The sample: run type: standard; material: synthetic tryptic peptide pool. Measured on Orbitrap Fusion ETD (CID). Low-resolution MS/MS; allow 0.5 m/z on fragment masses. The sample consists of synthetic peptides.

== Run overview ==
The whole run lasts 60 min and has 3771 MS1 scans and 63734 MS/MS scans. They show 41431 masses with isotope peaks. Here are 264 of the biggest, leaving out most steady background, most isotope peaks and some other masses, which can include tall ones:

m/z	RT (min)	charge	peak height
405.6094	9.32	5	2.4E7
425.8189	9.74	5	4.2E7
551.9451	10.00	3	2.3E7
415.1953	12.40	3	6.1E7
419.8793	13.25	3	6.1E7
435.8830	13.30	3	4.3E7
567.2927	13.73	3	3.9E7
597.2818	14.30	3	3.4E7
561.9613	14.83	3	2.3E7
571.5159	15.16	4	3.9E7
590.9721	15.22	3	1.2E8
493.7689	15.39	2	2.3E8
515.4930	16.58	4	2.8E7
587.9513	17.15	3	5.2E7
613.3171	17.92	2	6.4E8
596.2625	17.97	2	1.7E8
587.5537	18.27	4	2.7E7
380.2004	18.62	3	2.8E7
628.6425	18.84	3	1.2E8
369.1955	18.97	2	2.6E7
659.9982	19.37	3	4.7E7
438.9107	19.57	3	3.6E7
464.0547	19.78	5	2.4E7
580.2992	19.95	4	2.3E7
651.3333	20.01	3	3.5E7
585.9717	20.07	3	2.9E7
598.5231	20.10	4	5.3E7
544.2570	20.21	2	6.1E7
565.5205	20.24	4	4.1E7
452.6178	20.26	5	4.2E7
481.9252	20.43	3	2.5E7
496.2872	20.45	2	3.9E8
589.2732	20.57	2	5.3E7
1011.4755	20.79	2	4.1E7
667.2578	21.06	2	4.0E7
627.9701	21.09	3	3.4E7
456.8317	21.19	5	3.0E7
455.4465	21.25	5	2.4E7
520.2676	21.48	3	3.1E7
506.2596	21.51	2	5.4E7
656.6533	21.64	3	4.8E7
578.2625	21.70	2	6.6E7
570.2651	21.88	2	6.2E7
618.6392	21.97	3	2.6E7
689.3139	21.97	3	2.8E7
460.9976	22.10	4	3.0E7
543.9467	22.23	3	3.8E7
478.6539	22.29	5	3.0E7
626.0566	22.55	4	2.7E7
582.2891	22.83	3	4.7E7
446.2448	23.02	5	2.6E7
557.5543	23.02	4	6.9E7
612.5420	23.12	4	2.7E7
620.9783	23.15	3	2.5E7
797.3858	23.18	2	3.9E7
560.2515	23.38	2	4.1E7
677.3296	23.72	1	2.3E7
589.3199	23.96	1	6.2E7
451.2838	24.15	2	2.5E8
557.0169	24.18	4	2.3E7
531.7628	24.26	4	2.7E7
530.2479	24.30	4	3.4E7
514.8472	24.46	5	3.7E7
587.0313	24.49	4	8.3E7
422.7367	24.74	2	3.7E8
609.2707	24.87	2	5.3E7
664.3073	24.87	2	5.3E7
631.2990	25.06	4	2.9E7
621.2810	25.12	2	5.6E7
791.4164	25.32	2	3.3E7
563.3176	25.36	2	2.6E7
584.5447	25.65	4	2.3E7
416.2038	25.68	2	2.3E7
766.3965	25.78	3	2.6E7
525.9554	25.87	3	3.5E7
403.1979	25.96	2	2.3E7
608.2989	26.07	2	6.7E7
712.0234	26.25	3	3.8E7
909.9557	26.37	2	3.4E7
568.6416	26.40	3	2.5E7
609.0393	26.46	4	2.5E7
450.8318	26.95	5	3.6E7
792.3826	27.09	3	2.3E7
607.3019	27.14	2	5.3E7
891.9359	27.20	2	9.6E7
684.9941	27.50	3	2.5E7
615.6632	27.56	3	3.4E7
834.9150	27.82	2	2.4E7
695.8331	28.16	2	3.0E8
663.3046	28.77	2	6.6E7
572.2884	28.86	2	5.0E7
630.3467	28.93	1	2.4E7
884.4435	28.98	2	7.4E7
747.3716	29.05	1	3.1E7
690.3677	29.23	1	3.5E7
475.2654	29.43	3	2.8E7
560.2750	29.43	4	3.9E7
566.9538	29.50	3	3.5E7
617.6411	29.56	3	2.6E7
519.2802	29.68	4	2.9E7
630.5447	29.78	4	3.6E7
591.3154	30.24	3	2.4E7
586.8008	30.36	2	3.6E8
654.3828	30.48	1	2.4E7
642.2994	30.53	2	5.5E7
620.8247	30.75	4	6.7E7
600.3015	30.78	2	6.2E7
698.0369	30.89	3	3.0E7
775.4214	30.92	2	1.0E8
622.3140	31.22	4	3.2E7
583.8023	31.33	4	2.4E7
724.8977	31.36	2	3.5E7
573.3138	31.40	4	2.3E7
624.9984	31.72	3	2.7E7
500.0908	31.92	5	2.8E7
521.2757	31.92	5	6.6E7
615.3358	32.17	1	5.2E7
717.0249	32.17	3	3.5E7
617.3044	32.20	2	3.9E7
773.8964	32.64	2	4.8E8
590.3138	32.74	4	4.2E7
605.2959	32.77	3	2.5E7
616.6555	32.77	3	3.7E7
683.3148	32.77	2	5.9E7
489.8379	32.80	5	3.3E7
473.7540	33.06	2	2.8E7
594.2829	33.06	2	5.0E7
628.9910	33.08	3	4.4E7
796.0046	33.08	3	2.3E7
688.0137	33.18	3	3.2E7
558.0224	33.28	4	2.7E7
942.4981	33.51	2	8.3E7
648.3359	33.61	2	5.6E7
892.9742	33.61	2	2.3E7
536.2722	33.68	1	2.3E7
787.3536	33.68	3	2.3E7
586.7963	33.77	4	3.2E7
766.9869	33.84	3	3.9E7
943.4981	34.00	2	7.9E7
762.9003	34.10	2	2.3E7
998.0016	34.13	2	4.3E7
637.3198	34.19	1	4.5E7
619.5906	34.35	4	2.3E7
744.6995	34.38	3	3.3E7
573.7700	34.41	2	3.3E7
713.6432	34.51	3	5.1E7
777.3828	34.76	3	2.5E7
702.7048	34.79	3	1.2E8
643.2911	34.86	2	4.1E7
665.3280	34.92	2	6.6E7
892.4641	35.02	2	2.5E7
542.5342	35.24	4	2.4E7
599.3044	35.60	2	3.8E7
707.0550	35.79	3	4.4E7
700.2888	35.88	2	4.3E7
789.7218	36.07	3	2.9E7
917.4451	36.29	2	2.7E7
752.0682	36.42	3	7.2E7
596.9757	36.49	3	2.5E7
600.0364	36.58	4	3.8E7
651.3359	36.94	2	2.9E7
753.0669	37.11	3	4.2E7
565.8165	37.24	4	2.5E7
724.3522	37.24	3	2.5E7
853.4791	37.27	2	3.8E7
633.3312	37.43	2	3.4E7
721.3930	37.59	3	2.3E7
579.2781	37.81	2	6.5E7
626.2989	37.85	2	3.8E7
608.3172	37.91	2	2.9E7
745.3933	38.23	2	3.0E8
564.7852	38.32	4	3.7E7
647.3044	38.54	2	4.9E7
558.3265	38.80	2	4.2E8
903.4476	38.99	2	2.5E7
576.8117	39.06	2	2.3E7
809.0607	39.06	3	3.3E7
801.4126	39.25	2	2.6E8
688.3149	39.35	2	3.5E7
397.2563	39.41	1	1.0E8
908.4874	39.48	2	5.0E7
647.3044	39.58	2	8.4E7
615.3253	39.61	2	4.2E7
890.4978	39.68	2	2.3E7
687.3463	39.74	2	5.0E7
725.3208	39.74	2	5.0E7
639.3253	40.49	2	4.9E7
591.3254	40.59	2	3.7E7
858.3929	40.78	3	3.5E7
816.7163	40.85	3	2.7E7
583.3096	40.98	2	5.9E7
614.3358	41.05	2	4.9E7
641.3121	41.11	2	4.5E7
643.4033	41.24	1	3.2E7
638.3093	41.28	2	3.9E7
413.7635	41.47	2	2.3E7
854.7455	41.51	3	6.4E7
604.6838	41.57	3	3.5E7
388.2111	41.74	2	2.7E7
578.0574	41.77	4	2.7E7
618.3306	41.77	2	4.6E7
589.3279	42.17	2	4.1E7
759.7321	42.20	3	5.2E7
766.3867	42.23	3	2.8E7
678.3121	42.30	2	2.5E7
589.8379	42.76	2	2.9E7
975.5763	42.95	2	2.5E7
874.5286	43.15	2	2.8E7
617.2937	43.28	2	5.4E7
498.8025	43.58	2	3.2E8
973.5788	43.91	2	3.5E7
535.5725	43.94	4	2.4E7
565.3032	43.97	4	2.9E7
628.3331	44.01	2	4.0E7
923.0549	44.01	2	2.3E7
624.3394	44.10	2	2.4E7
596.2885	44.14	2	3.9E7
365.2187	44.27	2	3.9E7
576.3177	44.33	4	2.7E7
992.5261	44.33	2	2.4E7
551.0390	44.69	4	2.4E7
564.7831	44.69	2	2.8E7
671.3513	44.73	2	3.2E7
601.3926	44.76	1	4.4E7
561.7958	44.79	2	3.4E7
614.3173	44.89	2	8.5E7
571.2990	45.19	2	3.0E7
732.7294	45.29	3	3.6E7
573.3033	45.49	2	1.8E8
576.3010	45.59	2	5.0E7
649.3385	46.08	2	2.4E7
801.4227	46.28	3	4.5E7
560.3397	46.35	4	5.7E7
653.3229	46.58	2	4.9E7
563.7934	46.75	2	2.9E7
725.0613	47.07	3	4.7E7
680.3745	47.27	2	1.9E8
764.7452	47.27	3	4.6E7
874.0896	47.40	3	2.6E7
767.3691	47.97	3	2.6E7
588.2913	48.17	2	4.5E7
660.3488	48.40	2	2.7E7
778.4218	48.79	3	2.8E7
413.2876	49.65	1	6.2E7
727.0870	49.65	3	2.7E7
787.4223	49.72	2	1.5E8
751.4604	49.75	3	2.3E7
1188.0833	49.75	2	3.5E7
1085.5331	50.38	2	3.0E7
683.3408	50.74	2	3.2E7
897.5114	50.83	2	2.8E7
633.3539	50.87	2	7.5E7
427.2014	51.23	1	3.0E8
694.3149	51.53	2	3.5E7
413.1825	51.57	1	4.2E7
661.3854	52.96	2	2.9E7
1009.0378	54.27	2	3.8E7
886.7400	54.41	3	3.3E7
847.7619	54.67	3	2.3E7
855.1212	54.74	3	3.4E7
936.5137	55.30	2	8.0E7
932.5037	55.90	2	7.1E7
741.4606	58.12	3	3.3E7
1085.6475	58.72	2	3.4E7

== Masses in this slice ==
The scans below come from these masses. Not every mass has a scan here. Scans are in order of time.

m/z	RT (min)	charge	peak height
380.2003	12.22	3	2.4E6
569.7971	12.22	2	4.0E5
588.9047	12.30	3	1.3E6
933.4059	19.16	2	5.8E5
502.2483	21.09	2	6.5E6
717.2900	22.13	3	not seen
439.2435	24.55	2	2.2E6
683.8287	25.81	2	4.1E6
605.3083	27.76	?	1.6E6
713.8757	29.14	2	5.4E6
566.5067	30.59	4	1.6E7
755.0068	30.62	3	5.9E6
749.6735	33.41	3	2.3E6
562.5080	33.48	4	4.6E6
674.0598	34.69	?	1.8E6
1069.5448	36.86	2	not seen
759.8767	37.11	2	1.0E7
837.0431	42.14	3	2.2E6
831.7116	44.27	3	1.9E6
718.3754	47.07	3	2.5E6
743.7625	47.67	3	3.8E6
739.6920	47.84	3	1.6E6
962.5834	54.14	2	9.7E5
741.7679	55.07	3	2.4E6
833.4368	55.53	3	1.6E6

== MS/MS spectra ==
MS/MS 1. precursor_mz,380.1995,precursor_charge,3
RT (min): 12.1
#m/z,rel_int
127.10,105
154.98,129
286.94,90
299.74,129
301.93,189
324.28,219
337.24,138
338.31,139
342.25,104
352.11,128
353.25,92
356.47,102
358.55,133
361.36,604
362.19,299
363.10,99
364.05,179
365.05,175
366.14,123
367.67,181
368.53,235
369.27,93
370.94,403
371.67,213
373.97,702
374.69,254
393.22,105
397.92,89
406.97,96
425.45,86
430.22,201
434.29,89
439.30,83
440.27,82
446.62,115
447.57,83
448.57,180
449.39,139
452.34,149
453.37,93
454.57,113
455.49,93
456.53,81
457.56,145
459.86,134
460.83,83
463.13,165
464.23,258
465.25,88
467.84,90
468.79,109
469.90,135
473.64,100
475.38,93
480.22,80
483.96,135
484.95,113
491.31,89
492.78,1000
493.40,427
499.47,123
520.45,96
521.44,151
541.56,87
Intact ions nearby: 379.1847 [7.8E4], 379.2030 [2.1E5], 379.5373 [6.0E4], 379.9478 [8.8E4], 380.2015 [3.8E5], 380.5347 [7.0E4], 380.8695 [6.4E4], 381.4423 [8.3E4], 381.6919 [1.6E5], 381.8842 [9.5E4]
Leading candidate: GPAQHAISTEK (98%)
Matched peaks:
- a2, 127.10
- b2, 154.98
- b7^2, 338.31
- y10^3, 361.36
- y7^2, 393.22
- y4, 464.23
- y4 M+1, 465.25
- b5, 491.31
- y9^2, 492.78
- y10^2, 541.56

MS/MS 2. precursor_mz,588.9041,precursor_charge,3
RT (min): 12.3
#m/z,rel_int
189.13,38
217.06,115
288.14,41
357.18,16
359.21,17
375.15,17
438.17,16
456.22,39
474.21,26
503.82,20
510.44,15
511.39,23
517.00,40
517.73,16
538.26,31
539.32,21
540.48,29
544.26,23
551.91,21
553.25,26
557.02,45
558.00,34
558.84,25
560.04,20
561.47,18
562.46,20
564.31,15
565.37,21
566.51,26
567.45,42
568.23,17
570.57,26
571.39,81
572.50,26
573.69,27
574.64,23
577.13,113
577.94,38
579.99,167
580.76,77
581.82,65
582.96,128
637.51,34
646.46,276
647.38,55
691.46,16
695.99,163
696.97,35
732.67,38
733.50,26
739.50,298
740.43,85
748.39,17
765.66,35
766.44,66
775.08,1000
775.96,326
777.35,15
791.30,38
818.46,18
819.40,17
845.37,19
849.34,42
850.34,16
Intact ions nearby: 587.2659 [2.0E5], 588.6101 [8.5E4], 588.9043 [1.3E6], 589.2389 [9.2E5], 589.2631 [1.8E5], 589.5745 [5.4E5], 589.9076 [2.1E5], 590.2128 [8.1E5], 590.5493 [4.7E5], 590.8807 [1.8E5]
Leading candidate: SEASVESNEDSDHAC(+57.02)K (99%)
Matched peaks:
- a2, 189.13
- b2, 217.06
- b3, 288.14
- b5-H2O, 456.22
- b5, 474.21
- y9^2, 538.26
- parent-H2O^3, 582.96
- y11^2, 646.46
- y12^2, 695.99
- y13^2, 739.50
- y14^2, 775.08

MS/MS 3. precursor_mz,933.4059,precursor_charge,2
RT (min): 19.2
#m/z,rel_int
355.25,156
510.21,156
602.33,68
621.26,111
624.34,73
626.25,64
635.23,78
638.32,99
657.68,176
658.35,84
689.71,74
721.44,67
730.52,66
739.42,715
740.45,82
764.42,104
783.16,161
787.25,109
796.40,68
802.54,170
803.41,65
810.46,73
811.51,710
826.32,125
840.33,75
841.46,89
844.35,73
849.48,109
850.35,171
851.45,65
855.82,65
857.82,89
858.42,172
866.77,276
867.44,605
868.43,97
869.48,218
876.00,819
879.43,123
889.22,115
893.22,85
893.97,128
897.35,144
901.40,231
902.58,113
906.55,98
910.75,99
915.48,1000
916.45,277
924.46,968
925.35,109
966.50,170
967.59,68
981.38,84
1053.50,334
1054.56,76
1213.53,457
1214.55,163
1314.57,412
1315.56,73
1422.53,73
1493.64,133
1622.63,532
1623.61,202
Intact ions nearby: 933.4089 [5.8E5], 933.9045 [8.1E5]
Leading candidate: DEGSYTC(+57.02)SVQTQHEPK (99%)
Matched peaks:
- y3-H2O, 355.25
- y4, 510.21
- y5-NH3, 621.26
- b6-H2O, 635.23
- y5, 638.32
- y6-H2O, 721.44
- y12-H2O^2, 730.52
- y6, 739.42
- y6 M+1, 740.45
- y13^2, 783.16
- y14-H2O^2, 802.54
- y14^2, 811.51
- y7-H2O, 849.48
- y7-NH3, 850.35
- y7-NH3 M+1, 851.45
- y7, 867.44
- y7 M+1, 868.43
- y15^2, 876.00
- parent-H2O^2, 924.46
- y8, 966.50
- y8 M+1, 967.59
- b9-H2O, 981.38
- y9, 1053.50
- y9 M+1, 1054.56
- y10, 1213.53
- y10 M+1, 1214.55
- y11, 1314.57
- y11 M+1, 1315.56
- b13, 1493.64
- b14, 1622.63
- b14 M+1, 1623.61

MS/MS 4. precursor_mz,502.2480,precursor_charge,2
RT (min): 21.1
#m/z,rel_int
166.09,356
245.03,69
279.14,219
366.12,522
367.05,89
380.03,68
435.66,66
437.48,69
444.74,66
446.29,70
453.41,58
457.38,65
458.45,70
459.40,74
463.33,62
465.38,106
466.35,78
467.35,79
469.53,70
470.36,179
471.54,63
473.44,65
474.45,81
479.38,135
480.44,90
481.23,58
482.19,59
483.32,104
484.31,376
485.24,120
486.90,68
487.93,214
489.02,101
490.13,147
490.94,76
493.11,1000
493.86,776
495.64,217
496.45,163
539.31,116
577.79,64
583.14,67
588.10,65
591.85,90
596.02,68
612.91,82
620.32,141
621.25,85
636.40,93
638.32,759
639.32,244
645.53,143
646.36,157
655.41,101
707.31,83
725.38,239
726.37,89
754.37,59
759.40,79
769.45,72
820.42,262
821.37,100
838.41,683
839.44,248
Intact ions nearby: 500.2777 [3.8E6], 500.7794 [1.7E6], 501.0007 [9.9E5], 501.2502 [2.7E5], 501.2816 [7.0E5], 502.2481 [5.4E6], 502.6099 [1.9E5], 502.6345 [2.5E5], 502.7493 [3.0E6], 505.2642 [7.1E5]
Leading candidate: VSHNTVSLM(+15.99) (99%)
Matched peaks:
- y1, 166.09
- y2, 279.14
- y3, 366.12
- y3 M+1, 367.05
- y4, 465.38
- parent-H2O^2, 493.11
- b5, 539.31
- b6-H2O, 620.32
- b6, 638.32
- b6 M+1, 639.32
- b7-H2O, 707.31
- b7, 725.38
- b7 M+1, 726.37
- b8-H2O, 820.42
- b8-H2O M+1, 821.37
- b8, 838.41
- b8 M+1, 839.44

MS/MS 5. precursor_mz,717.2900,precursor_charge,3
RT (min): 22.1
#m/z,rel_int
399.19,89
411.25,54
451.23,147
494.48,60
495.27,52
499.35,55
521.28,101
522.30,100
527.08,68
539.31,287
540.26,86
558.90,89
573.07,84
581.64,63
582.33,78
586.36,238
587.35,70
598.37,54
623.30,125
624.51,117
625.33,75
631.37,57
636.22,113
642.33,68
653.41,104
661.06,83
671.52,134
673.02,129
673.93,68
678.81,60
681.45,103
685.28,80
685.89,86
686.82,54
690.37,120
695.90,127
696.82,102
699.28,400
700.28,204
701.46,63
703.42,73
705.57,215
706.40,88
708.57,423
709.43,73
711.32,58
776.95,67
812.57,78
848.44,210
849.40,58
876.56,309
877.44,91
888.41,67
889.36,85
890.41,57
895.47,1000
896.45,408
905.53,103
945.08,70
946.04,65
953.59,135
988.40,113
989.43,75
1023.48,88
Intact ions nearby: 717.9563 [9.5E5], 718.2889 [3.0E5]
Leading candidate: SGC(+57.02)AASHFAVQEC(+57.02)M(+15.99)AQHQD (99%)
Matched peaks:
- y3, 399.19
- b11^2, 558.90
- y5, 598.37
- y10^2, 631.37
- b7-H2O, 653.41
- b7, 671.52
- b13^2, 703.42
- b14^2, 776.95
- b15^2, 812.57
- b16^2, 876.56
- b9, 889.36
- b9 M+1, 890.41
- y7, 905.53
- b17^2, 945.08
- b10, 988.40
- b10 M+1, 989.43

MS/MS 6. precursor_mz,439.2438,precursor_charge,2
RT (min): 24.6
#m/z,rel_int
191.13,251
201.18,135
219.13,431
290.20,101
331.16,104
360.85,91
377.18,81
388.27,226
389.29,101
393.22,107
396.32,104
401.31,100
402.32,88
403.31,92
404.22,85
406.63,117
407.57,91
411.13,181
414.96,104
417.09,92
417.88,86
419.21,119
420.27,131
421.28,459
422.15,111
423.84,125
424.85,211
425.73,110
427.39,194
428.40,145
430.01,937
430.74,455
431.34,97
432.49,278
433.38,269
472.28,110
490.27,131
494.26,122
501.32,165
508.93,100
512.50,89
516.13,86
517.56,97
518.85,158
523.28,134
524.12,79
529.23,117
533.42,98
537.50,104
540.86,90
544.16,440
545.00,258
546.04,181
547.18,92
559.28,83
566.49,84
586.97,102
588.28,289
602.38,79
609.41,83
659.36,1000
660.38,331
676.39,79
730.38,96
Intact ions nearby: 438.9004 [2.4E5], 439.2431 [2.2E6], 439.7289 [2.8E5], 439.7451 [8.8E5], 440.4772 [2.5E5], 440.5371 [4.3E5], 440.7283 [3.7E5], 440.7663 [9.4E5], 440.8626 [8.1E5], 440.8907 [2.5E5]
Leading candidate: FAASIGSPK (99%)
Matched peaks:
- a2, 191.13
- b2-H2O, 201.18
- b2, 219.13
- b3, 290.20
- y3, 331.16
- b4, 377.18
- y4, 388.27
- parent-H2O^2, 430.01
- b5-H2O, 472.28
- b5, 490.27
- y5, 501.32
- y6, 588.28
- y7, 659.36
- y7 M+1, 660.38
- y8, 730.38

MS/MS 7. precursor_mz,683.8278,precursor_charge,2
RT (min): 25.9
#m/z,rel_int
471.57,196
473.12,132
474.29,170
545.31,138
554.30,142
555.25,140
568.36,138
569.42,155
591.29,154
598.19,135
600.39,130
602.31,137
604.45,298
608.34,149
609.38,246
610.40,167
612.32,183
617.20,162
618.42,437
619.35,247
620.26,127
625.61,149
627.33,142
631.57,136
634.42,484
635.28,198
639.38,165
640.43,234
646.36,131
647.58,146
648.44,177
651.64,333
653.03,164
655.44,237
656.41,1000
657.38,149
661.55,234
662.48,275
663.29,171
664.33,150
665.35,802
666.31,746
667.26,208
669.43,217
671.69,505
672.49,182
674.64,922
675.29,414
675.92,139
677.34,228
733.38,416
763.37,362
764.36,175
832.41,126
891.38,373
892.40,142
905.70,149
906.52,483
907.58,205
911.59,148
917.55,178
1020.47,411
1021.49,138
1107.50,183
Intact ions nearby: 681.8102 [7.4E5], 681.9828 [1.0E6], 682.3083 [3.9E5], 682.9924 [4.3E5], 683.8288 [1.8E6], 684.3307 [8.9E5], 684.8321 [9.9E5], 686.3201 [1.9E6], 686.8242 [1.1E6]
Leading candidate: YKQDVEGAESQL (99%)
Matched peaks:
- y11^2, 602.31
- y6, 604.45
- b11^2, 618.42
- b5, 634.42
- b5 M+1, 635.28
- parent-H2O^2, 674.64
- y7, 733.38
- b6, 763.37
- b6 M+1, 764.36
- y8, 832.41
- b8, 891.38
- b8 M+1, 892.40
- b9, 1020.47
- b9 M+1, 1021.49
- b10, 1107.50

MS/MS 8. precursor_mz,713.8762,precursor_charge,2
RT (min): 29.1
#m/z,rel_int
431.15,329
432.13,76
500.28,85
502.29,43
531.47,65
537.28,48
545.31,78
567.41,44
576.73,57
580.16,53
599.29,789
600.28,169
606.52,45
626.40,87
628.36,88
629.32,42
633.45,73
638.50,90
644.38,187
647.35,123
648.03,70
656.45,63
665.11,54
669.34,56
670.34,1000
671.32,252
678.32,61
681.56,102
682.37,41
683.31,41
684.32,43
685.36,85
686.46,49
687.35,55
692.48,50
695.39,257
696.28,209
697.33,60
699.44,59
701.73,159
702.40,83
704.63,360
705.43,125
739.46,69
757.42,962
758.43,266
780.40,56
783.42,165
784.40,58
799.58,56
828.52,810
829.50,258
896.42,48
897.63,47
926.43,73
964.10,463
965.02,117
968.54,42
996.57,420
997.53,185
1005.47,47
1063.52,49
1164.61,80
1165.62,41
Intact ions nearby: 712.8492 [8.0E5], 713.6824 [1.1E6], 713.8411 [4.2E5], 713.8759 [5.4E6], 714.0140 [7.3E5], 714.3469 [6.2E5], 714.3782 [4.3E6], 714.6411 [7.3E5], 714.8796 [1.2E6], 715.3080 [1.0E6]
Leading candidate: VKESSIIAPAPAED (99%)
Matched peaks:
- y4, 431.15
- y4 M+1, 432.13
- y5, 502.29
- y6, 599.29
- y6 M+1, 600.28
- b6-H2O, 626.40
- b6, 644.38
- b13^2, 647.35
- y7, 670.34
- y7 M+1, 671.32
- parent-H2O^2, 704.63
- b7-H2O, 739.46
- b7, 757.42
- b7 M+1, 758.43
- y8, 783.42
- y8 M+1, 784.40
- b8, 828.52
- b8 M+1, 829.50
- y9, 896.42
- b10, 996.57
- b10 M+1, 997.53
- b12, 1164.61
- b12 M+1, 1165.62

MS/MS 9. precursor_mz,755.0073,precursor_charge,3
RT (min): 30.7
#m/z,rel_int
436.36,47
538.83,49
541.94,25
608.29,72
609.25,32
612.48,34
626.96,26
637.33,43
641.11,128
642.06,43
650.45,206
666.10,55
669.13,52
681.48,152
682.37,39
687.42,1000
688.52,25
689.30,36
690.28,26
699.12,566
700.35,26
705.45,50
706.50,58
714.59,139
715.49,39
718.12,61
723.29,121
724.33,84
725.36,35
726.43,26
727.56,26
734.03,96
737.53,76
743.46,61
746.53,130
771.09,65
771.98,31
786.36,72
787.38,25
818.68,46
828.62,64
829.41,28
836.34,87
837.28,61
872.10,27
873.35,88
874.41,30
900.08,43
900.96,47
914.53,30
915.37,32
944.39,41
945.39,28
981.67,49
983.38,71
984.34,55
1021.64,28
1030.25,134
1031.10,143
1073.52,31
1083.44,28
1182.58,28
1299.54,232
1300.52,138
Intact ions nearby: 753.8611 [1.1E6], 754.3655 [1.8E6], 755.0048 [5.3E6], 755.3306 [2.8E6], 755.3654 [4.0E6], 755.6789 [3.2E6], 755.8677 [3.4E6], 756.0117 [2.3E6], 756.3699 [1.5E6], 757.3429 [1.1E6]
Leading candidate: GFPYGHLHASNVM(+15.99)LDGDTC(+57.02)R (99%)
Matched peaks:
- y5, 608.29
- y5 M+1, 609.25
- b12^2, 641.11
- y18^3, 687.42
- b13^2, 714.59
- y6, 723.29
- y13^2, 746.53
- b14^2, 771.09
- b15^2, 828.62
- y7, 836.34
- y16^2, 900.08
- b17^2, 914.53
- y17^2, 981.67
- y8, 983.38
- y8 M+1, 984.34
- y18^2, 1030.25

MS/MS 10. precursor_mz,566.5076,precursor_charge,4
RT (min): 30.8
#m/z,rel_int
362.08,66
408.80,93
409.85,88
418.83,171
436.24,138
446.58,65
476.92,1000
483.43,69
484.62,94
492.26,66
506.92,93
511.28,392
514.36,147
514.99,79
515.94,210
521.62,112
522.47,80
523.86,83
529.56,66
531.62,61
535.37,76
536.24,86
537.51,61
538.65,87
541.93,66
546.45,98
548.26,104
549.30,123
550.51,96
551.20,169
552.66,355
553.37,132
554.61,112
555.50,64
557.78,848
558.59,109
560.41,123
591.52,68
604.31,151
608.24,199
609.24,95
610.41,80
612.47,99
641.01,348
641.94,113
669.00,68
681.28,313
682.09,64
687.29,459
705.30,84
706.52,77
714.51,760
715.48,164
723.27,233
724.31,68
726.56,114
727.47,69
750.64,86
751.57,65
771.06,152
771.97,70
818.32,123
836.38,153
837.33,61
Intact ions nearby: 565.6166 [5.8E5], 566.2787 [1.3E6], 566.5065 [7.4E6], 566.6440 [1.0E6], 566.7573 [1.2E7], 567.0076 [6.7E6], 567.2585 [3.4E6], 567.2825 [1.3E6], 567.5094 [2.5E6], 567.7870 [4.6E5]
The same neutral mass as scan 9, in a different charge state and at about the same time. Recurring here: scan 9's b12^2, b13^2, b14^2, y5, y6, y7 and y18^3.
Leading candidate: GFPYGHLHASNVM(+15.99)LDGDTC(+57.02)R (99%)
Matched peaks:
- y7^2, 418.83
- y3, 436.24
- b13^3, 476.92
- y4, 551.20
- b15^3, 552.66
- b11^2, 591.52
- y5, 608.24
- y5 M+1, 609.24
- b12^2, 641.01
- y18^3, 687.29
- y6-H2O or b13-H2O^2, 705.30
- b13^2, 714.51
- y6, 723.27
- y6 M+1, 724.31
- b14^2, 771.06
- y7-H2O, 818.32
- y7, 836.38
- y7 M+1, 837.33

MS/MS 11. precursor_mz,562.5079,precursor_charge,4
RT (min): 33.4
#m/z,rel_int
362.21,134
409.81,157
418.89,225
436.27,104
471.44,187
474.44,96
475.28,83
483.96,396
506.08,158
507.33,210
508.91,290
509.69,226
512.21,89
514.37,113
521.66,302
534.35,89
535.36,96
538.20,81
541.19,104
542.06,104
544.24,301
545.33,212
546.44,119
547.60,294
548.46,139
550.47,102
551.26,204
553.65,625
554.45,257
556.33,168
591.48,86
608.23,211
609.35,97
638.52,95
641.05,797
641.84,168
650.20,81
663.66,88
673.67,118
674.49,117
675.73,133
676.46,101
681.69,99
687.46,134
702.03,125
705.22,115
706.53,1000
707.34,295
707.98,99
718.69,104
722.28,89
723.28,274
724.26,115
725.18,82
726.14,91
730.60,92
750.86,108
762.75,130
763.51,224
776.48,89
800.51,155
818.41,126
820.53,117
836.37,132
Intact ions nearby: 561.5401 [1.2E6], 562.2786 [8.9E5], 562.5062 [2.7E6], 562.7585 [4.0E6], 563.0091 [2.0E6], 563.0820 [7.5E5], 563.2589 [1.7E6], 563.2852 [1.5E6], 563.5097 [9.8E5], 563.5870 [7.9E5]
Relative to scan 9, this peptide measures about 16.00 Da lighter. Shared peaks include scan 9's b12^2, y5, y6 and y7. Moved by the same mass, divided by the ion's charge: scan 9's b13^2 to 706.53, b15^2 to 820.53.
Leading candidate: GFPYGHLHASNVMLDGDTC(+57.02)R (99%)
Matched peaks:
- y3, 436.27
- y4, 551.26
- y5, 608.23
- y5 M+1, 609.35
- b12^2, 641.05
- b13^2, 706.53
- y6, 723.28
- y6 M+1, 724.26
- b15^2, 820.53
- y7, 836.37

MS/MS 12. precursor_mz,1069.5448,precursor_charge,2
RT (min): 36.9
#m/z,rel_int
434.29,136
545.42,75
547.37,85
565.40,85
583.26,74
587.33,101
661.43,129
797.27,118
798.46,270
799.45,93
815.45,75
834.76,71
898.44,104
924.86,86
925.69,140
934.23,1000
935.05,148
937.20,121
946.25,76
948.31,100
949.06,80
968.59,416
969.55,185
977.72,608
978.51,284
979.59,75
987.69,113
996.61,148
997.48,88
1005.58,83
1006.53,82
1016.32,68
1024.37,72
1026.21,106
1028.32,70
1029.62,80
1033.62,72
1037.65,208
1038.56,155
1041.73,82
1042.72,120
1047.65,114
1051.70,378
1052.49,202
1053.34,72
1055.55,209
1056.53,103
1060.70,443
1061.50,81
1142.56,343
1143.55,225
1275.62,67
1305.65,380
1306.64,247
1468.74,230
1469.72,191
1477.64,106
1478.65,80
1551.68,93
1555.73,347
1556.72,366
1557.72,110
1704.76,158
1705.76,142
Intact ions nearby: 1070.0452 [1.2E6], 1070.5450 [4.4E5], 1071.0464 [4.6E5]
Leading candidate: SPSPTLSYYSSGLHNISVTK (99%)
Matched peaks:
- y4, 434.29
- y5, 547.37
- b6-H2O, 565.40
- b6, 583.26
- y6, 661.43
- y7, 798.46
- y7 M+1, 799.45
- b8-H2O, 815.45
- y15^2, 834.76
- y17^2, 934.23
- y9, 968.59
- y9 M+1, 969.55
- y18^2, 977.72
- b19^2 or b9, 996.61
- y19^2, 1026.21
- y10-H2O, 1037.65
- y10, 1055.55
- y10 M+1, 1056.53
- parent-H2O^2, 1060.70
- y11, 1142.56
- y11 M+1, 1143.55
- y12, 1305.65
- y12 M+1, 1306.64
- y13, 1468.74
- y13 M+1, 1469.72
- b14, 1477.64
- b14 M+1, 1478.65
- y14, 1555.73
- y14 M+1, 1556.72
- b16, 1704.76
- b16 M+1, 1705.76

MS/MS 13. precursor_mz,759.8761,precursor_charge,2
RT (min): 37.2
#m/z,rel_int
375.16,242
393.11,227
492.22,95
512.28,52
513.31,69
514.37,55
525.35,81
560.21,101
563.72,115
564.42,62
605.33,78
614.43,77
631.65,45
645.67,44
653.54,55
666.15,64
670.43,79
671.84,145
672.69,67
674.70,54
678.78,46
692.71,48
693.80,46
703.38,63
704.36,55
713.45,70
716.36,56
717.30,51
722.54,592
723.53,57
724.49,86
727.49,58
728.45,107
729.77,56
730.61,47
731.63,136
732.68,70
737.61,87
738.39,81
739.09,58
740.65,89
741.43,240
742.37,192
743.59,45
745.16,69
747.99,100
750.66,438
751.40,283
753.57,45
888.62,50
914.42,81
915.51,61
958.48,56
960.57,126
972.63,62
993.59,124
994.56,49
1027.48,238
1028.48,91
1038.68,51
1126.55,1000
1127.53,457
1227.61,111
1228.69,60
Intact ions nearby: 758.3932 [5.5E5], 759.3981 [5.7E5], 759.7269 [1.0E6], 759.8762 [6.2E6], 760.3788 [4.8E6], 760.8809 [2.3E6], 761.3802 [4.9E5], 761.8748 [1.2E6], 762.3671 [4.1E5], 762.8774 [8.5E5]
Leading candidate: SAQFEHTLLVTDTG (99%)
Matched peaks:
- y4-H2O, 375.16
- y4, 393.11
- y5, 492.22
- y6, 605.33
- b12^2 or y12-H2O^2, 671.84
- y13^2, 716.36
- b13^2, 722.54
- parent-H2O^2, 750.66
- b8, 914.42
- b8 M+1, 915.51
- b9, 1027.48
- b9 M+1, 1028.48
- b10, 1126.55
- b10 M+1, 1127.53
- b11, 1227.61
- b11 M+1, 1228.69

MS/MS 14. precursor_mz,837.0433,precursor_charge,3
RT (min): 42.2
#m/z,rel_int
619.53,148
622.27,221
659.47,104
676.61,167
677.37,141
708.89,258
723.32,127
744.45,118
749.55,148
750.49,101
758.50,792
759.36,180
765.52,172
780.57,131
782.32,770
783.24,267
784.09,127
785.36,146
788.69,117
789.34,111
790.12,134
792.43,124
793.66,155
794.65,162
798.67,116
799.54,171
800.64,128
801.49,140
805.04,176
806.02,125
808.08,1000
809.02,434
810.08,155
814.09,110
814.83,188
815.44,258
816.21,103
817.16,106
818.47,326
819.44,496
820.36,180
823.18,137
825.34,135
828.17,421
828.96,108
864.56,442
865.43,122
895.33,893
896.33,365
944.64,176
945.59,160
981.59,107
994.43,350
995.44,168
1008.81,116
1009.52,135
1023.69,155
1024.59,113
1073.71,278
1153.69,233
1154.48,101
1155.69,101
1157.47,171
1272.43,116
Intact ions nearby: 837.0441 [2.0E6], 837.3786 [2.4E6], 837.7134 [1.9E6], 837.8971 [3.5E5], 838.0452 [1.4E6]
Leading candidate: VVHQPGPVM(+15.99)EFDYVIC(+57.02)EEC(+57.02)GK (98%)
Matched peaks:
- b11^2, 619.53
- y5, 622.27
- b13^2, 758.50
- y6, 782.32
- y6 M+1, 783.24
- b14^2, 808.08
- b15^2, 864.56
- y7, 895.33
- y7 M+1, 896.33
- b16^2, 944.64
- y8, 994.43
- y8 M+1, 995.44
- y17^2, 1023.69
- b18^2, 1073.71
- b19^2, 1153.69
- y9, 1157.47

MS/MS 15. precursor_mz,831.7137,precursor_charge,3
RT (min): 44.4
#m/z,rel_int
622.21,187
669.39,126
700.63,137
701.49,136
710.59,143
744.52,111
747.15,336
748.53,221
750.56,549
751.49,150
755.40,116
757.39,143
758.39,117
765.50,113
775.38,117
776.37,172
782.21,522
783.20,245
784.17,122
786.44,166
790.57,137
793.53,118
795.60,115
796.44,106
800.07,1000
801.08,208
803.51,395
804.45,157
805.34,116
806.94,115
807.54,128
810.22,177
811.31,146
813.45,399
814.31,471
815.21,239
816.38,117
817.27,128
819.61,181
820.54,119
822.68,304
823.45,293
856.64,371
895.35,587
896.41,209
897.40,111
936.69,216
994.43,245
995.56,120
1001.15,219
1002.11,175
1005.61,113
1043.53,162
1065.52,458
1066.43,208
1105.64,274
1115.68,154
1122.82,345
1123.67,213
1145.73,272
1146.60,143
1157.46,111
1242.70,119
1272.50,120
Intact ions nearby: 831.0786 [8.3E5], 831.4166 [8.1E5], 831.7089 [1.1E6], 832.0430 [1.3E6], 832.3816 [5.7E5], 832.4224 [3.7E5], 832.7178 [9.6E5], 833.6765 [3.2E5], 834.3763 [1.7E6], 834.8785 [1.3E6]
Compared with scan 14, this peptide measures about 15.99 Da lighter. Recurring here: scan 14's y5, y6, y7, y8 and y9. Moved by the same mass, divided by the ion's charge: that scan's b13^2 to 750.56, b14^2 to 800.07, b15^2 to 856.64, b16^2 to 936.69, b18^2 to 1065.52.
Leading candidate: VVHQPGPVMEFDYVIC(+57.02)EEC(+57.02)GK (99%)
Matched peaks:
- y5, 622.21
- y11^2, 710.59
- b13^2, 750.56
- y6, 782.21
- y6 M+1, 783.20
- b14^2, 800.07
- b8, 814.31
- b8 M+1, 815.21
- b15^2, 856.64
- y7, 895.35
- y7 M+1, 896.41
- b16^2, 936.69
- y8, 994.43
- y8 M+1, 995.56
- b17^2, 1001.15
- b18^2, 1065.52
- b19^2, 1145.73
- y9, 1157.46
- y10, 1272.50

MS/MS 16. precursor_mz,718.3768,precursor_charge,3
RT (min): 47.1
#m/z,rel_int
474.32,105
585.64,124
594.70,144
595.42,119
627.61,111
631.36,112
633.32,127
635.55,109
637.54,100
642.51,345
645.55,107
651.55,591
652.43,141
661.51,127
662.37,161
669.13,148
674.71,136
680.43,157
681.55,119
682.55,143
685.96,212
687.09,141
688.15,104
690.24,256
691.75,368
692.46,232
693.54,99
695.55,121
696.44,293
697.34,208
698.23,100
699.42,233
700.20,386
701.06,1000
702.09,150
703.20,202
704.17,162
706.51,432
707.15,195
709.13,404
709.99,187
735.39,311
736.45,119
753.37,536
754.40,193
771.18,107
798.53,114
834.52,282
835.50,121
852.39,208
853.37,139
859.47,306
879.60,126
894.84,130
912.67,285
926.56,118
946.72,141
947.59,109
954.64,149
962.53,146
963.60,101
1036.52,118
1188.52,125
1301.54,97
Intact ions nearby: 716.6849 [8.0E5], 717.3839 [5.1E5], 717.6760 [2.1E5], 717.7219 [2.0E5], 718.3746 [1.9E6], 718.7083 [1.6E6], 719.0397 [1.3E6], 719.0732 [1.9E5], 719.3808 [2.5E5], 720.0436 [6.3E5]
Leading candidate: SISFHPSGDFILVGTQHPTL (90%)
Matched peaks:
- b11^2, 594.70
- y5, 595.42
- b12-H2O^2, 642.51
- b12^2, 651.55
- b13-H2O^2, 691.75
- y6, 696.44
- y13^2, 699.42
- b13^2, 701.06
- y7-H2O, 735.39
- y7-H2O M+1, 736.45
- y7, 753.37
- y7 M+1, 754.40
- y8, 852.39
- y8 M+1, 853.37
- b17^2, 912.67
- b11, 1188.52
- b12, 1301.54

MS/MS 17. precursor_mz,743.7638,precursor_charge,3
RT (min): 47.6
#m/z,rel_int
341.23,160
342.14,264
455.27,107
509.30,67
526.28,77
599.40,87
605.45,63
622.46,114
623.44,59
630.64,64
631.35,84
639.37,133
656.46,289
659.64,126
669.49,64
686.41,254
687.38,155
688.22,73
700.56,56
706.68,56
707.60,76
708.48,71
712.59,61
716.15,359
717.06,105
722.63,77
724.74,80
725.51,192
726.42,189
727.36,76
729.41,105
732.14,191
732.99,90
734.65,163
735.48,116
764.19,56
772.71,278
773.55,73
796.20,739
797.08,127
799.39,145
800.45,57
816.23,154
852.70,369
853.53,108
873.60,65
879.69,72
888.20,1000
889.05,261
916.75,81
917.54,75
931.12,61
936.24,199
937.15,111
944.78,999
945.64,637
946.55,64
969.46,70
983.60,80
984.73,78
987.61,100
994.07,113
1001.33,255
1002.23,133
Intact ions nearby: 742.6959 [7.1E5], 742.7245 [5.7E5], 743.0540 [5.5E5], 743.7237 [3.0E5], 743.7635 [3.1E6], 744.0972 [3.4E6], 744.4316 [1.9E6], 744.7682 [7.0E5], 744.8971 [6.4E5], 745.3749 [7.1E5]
Leading candidate: NNLLALPRPSALGILSNSGPPK (99%)
Matched peaks:
- y3, 341.23
- b3, 342.14
- b4, 455.27
- b5-NH3, 509.30
- b5, 526.28
- y6, 599.40
- b12^2, 631.35
- b6, 639.37
- b13^2, 659.64
- y14^2, 669.49
- y7, 686.41
- b14^2, 716.15
- b15^2, 772.71
- y16^2, 796.20
- y8, 799.39
- y8 M+1, 800.45
- b16^2, 816.23
- y17^2, 852.70
- y18^2, 888.20
- b18^2, 916.75
- y19^2, 944.78
- y10, 969.46
- y20^2, 1001.33

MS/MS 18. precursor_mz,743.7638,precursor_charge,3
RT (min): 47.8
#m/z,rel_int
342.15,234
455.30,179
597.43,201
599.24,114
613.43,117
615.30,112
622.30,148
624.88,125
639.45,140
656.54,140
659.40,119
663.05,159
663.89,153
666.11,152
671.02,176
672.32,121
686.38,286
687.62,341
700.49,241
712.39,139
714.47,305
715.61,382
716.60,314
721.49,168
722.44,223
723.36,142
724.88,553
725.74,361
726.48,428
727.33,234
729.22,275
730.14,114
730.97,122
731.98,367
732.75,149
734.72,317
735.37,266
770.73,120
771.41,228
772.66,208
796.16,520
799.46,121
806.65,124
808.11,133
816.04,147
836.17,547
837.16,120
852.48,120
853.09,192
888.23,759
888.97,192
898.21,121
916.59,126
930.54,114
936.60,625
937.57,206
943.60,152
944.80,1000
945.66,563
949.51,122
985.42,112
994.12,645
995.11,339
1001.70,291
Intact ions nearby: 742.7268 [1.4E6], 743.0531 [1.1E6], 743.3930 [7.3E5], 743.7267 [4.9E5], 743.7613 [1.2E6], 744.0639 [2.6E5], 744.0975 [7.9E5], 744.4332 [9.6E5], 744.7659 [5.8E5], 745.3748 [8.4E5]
The same precursor as scan 17 and at about the same time. The peaks in common include that scan's b18^2, y6, y7, y8, y16^2, y17^2, y18^2 and y19^2.
Leading candidate: NNLLALPRPSALGILSNSGPPK (90%)
Matched peaks:
- b3, 342.15
- b4, 455.30
- y6, 599.24
- b6, 639.45
- b13^2, 659.40
- y7, 686.38
- b15^2, 772.66
- y16^2, 796.16
- y8, 799.46
- b16^2, 816.04
- y17^2, 852.48
- y18^2, 888.23
- b18^2, 916.59
- y19^2, 944.80

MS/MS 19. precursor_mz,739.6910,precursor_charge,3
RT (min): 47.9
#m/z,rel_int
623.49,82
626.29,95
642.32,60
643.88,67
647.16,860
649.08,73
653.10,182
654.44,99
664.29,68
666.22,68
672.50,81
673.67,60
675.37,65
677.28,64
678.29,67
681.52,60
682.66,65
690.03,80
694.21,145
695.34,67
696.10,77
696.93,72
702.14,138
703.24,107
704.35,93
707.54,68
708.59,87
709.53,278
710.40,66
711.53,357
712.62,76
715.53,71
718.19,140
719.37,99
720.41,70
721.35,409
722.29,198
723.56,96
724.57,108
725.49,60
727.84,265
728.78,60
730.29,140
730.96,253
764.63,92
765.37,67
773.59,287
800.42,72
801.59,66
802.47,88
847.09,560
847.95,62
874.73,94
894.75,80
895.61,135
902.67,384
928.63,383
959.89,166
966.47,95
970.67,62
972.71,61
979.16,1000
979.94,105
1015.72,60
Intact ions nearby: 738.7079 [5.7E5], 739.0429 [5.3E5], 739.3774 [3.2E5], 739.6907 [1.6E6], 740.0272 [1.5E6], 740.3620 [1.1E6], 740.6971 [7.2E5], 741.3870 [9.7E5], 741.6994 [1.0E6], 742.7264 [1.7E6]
Leading candidate: LFTYFQGDIGSVVDEHFSR (90%)
Matched peaks:
- y11^2, 623.49
- y5, 675.37
- y13^2, 709.53
- y14^2, 773.59
- b6, 800.42
- y15^2, 847.09
- y16^2, 928.63
- y17^2, 979.16

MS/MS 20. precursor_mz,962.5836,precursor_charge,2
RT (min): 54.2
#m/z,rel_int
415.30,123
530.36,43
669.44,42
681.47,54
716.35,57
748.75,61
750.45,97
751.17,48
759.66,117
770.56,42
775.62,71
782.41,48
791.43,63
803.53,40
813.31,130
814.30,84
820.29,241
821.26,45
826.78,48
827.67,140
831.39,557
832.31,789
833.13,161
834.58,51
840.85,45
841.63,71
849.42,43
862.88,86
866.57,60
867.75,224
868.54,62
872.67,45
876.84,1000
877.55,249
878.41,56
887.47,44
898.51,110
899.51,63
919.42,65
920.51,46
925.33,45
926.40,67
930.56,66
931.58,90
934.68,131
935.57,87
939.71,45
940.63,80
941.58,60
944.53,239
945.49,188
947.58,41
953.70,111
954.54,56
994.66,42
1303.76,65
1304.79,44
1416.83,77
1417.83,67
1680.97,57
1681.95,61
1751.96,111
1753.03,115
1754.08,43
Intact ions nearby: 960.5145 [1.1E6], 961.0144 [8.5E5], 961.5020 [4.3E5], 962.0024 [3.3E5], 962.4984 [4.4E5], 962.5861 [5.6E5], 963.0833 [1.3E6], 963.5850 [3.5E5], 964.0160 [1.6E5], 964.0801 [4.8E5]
Leading candidate: LVILEIGQKPVILTYAPG (99%)
Matched peaks:
- b6, 681.47
- y7-H2O, 716.35
- b14^2, 759.66
- b8-NH3, 849.42
- b8, 866.57
- b16^2, 876.84
- y9, 930.56
- parent-H2O^2, 953.70
- b9, 994.66
- b12, 1303.76
- b12 M+1, 1304.79
- b13, 1416.83
- b13 M+1, 1417.83
- b15, 1680.97
- b15 M+1, 1681.95
- b16, 1751.96
- b16 M+1, 1753.03

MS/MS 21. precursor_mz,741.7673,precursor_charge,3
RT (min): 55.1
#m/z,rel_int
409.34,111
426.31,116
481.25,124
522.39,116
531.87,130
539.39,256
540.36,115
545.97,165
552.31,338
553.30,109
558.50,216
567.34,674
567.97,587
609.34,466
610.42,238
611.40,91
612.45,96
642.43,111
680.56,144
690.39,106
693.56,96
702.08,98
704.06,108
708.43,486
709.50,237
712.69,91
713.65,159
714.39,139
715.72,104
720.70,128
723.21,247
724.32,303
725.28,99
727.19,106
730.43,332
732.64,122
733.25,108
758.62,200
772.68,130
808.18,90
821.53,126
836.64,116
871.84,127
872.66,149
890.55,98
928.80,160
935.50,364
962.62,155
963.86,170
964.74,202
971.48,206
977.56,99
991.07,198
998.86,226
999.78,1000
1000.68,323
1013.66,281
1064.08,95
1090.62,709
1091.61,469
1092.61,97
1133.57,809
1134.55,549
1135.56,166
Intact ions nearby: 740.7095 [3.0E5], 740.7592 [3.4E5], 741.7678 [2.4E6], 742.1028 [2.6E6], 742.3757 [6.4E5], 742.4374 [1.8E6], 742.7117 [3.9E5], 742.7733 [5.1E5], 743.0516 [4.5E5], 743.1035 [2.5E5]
Leading candidate: PQAALAKPISIPTNLVSLFSR (99%)
Matched peaks:
- y3, 409.34
- b5, 481.25
- y4, 522.39
- b11^2, 545.97
- b6, 552.31
- b6 M+1, 553.30
- y10^2, 567.34
- y5, 609.34
- y5 M+1, 610.42
- y6-H2O, 690.39
- b14^2, 702.08
- y6, 708.43
- y6 M+1, 709.50
- y13^2, 724.32
- b15^2, 758.62
- y14^2, 772.68
- b16^2, 808.18
- y7, 821.53
- y15^2, 836.64
- b9, 890.55
- y17^2, 928.80
- y8, 935.50
- b10, 977.56
- y19^2, 999.78
- y20^2, 1064.08
- b11, 1090.62
- b11 M+1, 1091.61
- y10, 1133.57
- y10 M+1, 1134.55

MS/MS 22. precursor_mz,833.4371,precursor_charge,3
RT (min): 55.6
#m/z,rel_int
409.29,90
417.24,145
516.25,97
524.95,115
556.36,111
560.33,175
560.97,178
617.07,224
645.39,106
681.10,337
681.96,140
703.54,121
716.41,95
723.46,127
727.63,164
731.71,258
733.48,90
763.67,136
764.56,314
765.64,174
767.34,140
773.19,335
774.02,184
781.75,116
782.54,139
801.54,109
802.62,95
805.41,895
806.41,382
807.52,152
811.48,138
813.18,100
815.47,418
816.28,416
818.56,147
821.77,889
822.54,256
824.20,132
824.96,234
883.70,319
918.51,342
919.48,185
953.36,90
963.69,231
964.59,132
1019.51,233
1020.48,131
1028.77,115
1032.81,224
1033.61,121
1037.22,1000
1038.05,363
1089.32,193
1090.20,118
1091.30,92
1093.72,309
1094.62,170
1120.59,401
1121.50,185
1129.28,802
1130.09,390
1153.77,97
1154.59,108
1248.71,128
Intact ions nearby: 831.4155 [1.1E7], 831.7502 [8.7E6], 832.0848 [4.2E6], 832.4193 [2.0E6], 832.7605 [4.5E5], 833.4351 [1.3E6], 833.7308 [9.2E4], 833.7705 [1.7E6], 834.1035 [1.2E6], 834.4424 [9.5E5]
Leading candidate: QLAIFC(+57.02)PHVALQTTIC(+57.02)EVLER (99%)
Matched peaks:
- b4-NH3, 409.29
- y3, 417.24
- y4, 516.25
- b5-NH3, 556.36
- y5, 645.39
- b12-H2O^2 or y11^2, 681.10
- b6-NH3, 716.41
- b6, 733.48
- y6, 805.41
- y6 M+1, 806.41
- y15^2, 883.70
- y7, 918.51
- y7 M+1, 919.48
- y16^2, 963.69
- y8, 1019.51
- y8 M+1, 1020.48
- y17^2, 1037.22
- b19-H2O^2, 1089.32
- y18^2, 1093.72
- y9, 1120.59
- y9 M+1, 1121.50
- y19^2, 1129.28
- b20-H2O^2, 1153.77
- y10, 1248.71

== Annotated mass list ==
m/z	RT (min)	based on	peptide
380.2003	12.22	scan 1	GPAQHAISTEK
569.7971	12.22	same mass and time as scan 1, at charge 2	GPAQHAISTEK
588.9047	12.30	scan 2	SEASVESNEDSDHAC(+57.02)K
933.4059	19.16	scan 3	DEGSYTC(+57.02)SVQTQHEPK
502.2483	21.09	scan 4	VSHNTVSLM(+15.99)
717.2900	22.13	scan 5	SGC(+57.02)AASHFAVQEC(+57.02)M(+15.99)AQHQD
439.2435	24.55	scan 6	FAASIGSPK
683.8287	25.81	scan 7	YKQDVEGAESQL
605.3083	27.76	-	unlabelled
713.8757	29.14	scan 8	VKESSIIAPAPAED
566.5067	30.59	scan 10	GFPYGHLHASNVM(+15.99)LDGDTC(+57.02)R
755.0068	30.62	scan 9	GFPYGHLHASNVM(+15.99)LDGDTC(+57.02)R
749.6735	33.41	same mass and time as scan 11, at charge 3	GFPYGHLHASNVMLDGDTC(+57.02)R
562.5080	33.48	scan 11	GFPYGHLHASNVMLDGDTC(+57.02)R
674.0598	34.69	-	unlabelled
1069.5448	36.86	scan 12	SPSPTLSYYSSGLHNISVTK
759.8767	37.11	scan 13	SAQFEHTLLVTDTG
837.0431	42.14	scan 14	VVHQPGPVM(+15.99)EFDYVIC(+57.02)EEC(+57.02)GK
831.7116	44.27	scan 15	VVHQPGPVMEFDYVIC(+57.02)EEC(+57.02)GK
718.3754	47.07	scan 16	SISFHPSGDFILVGTQHPTL
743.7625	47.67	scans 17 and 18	NNLLALPRPSALGILSNSGPPK
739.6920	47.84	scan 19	LFTYFQGDIGSVVDEHFSR
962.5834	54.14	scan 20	LVILEIGQKPVILTYAPG
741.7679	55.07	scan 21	PQAALAKPISIPTNLVSLFSR
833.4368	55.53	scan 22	QLAIFC(+57.02)PHVALQTTIC(+57.02)EVLER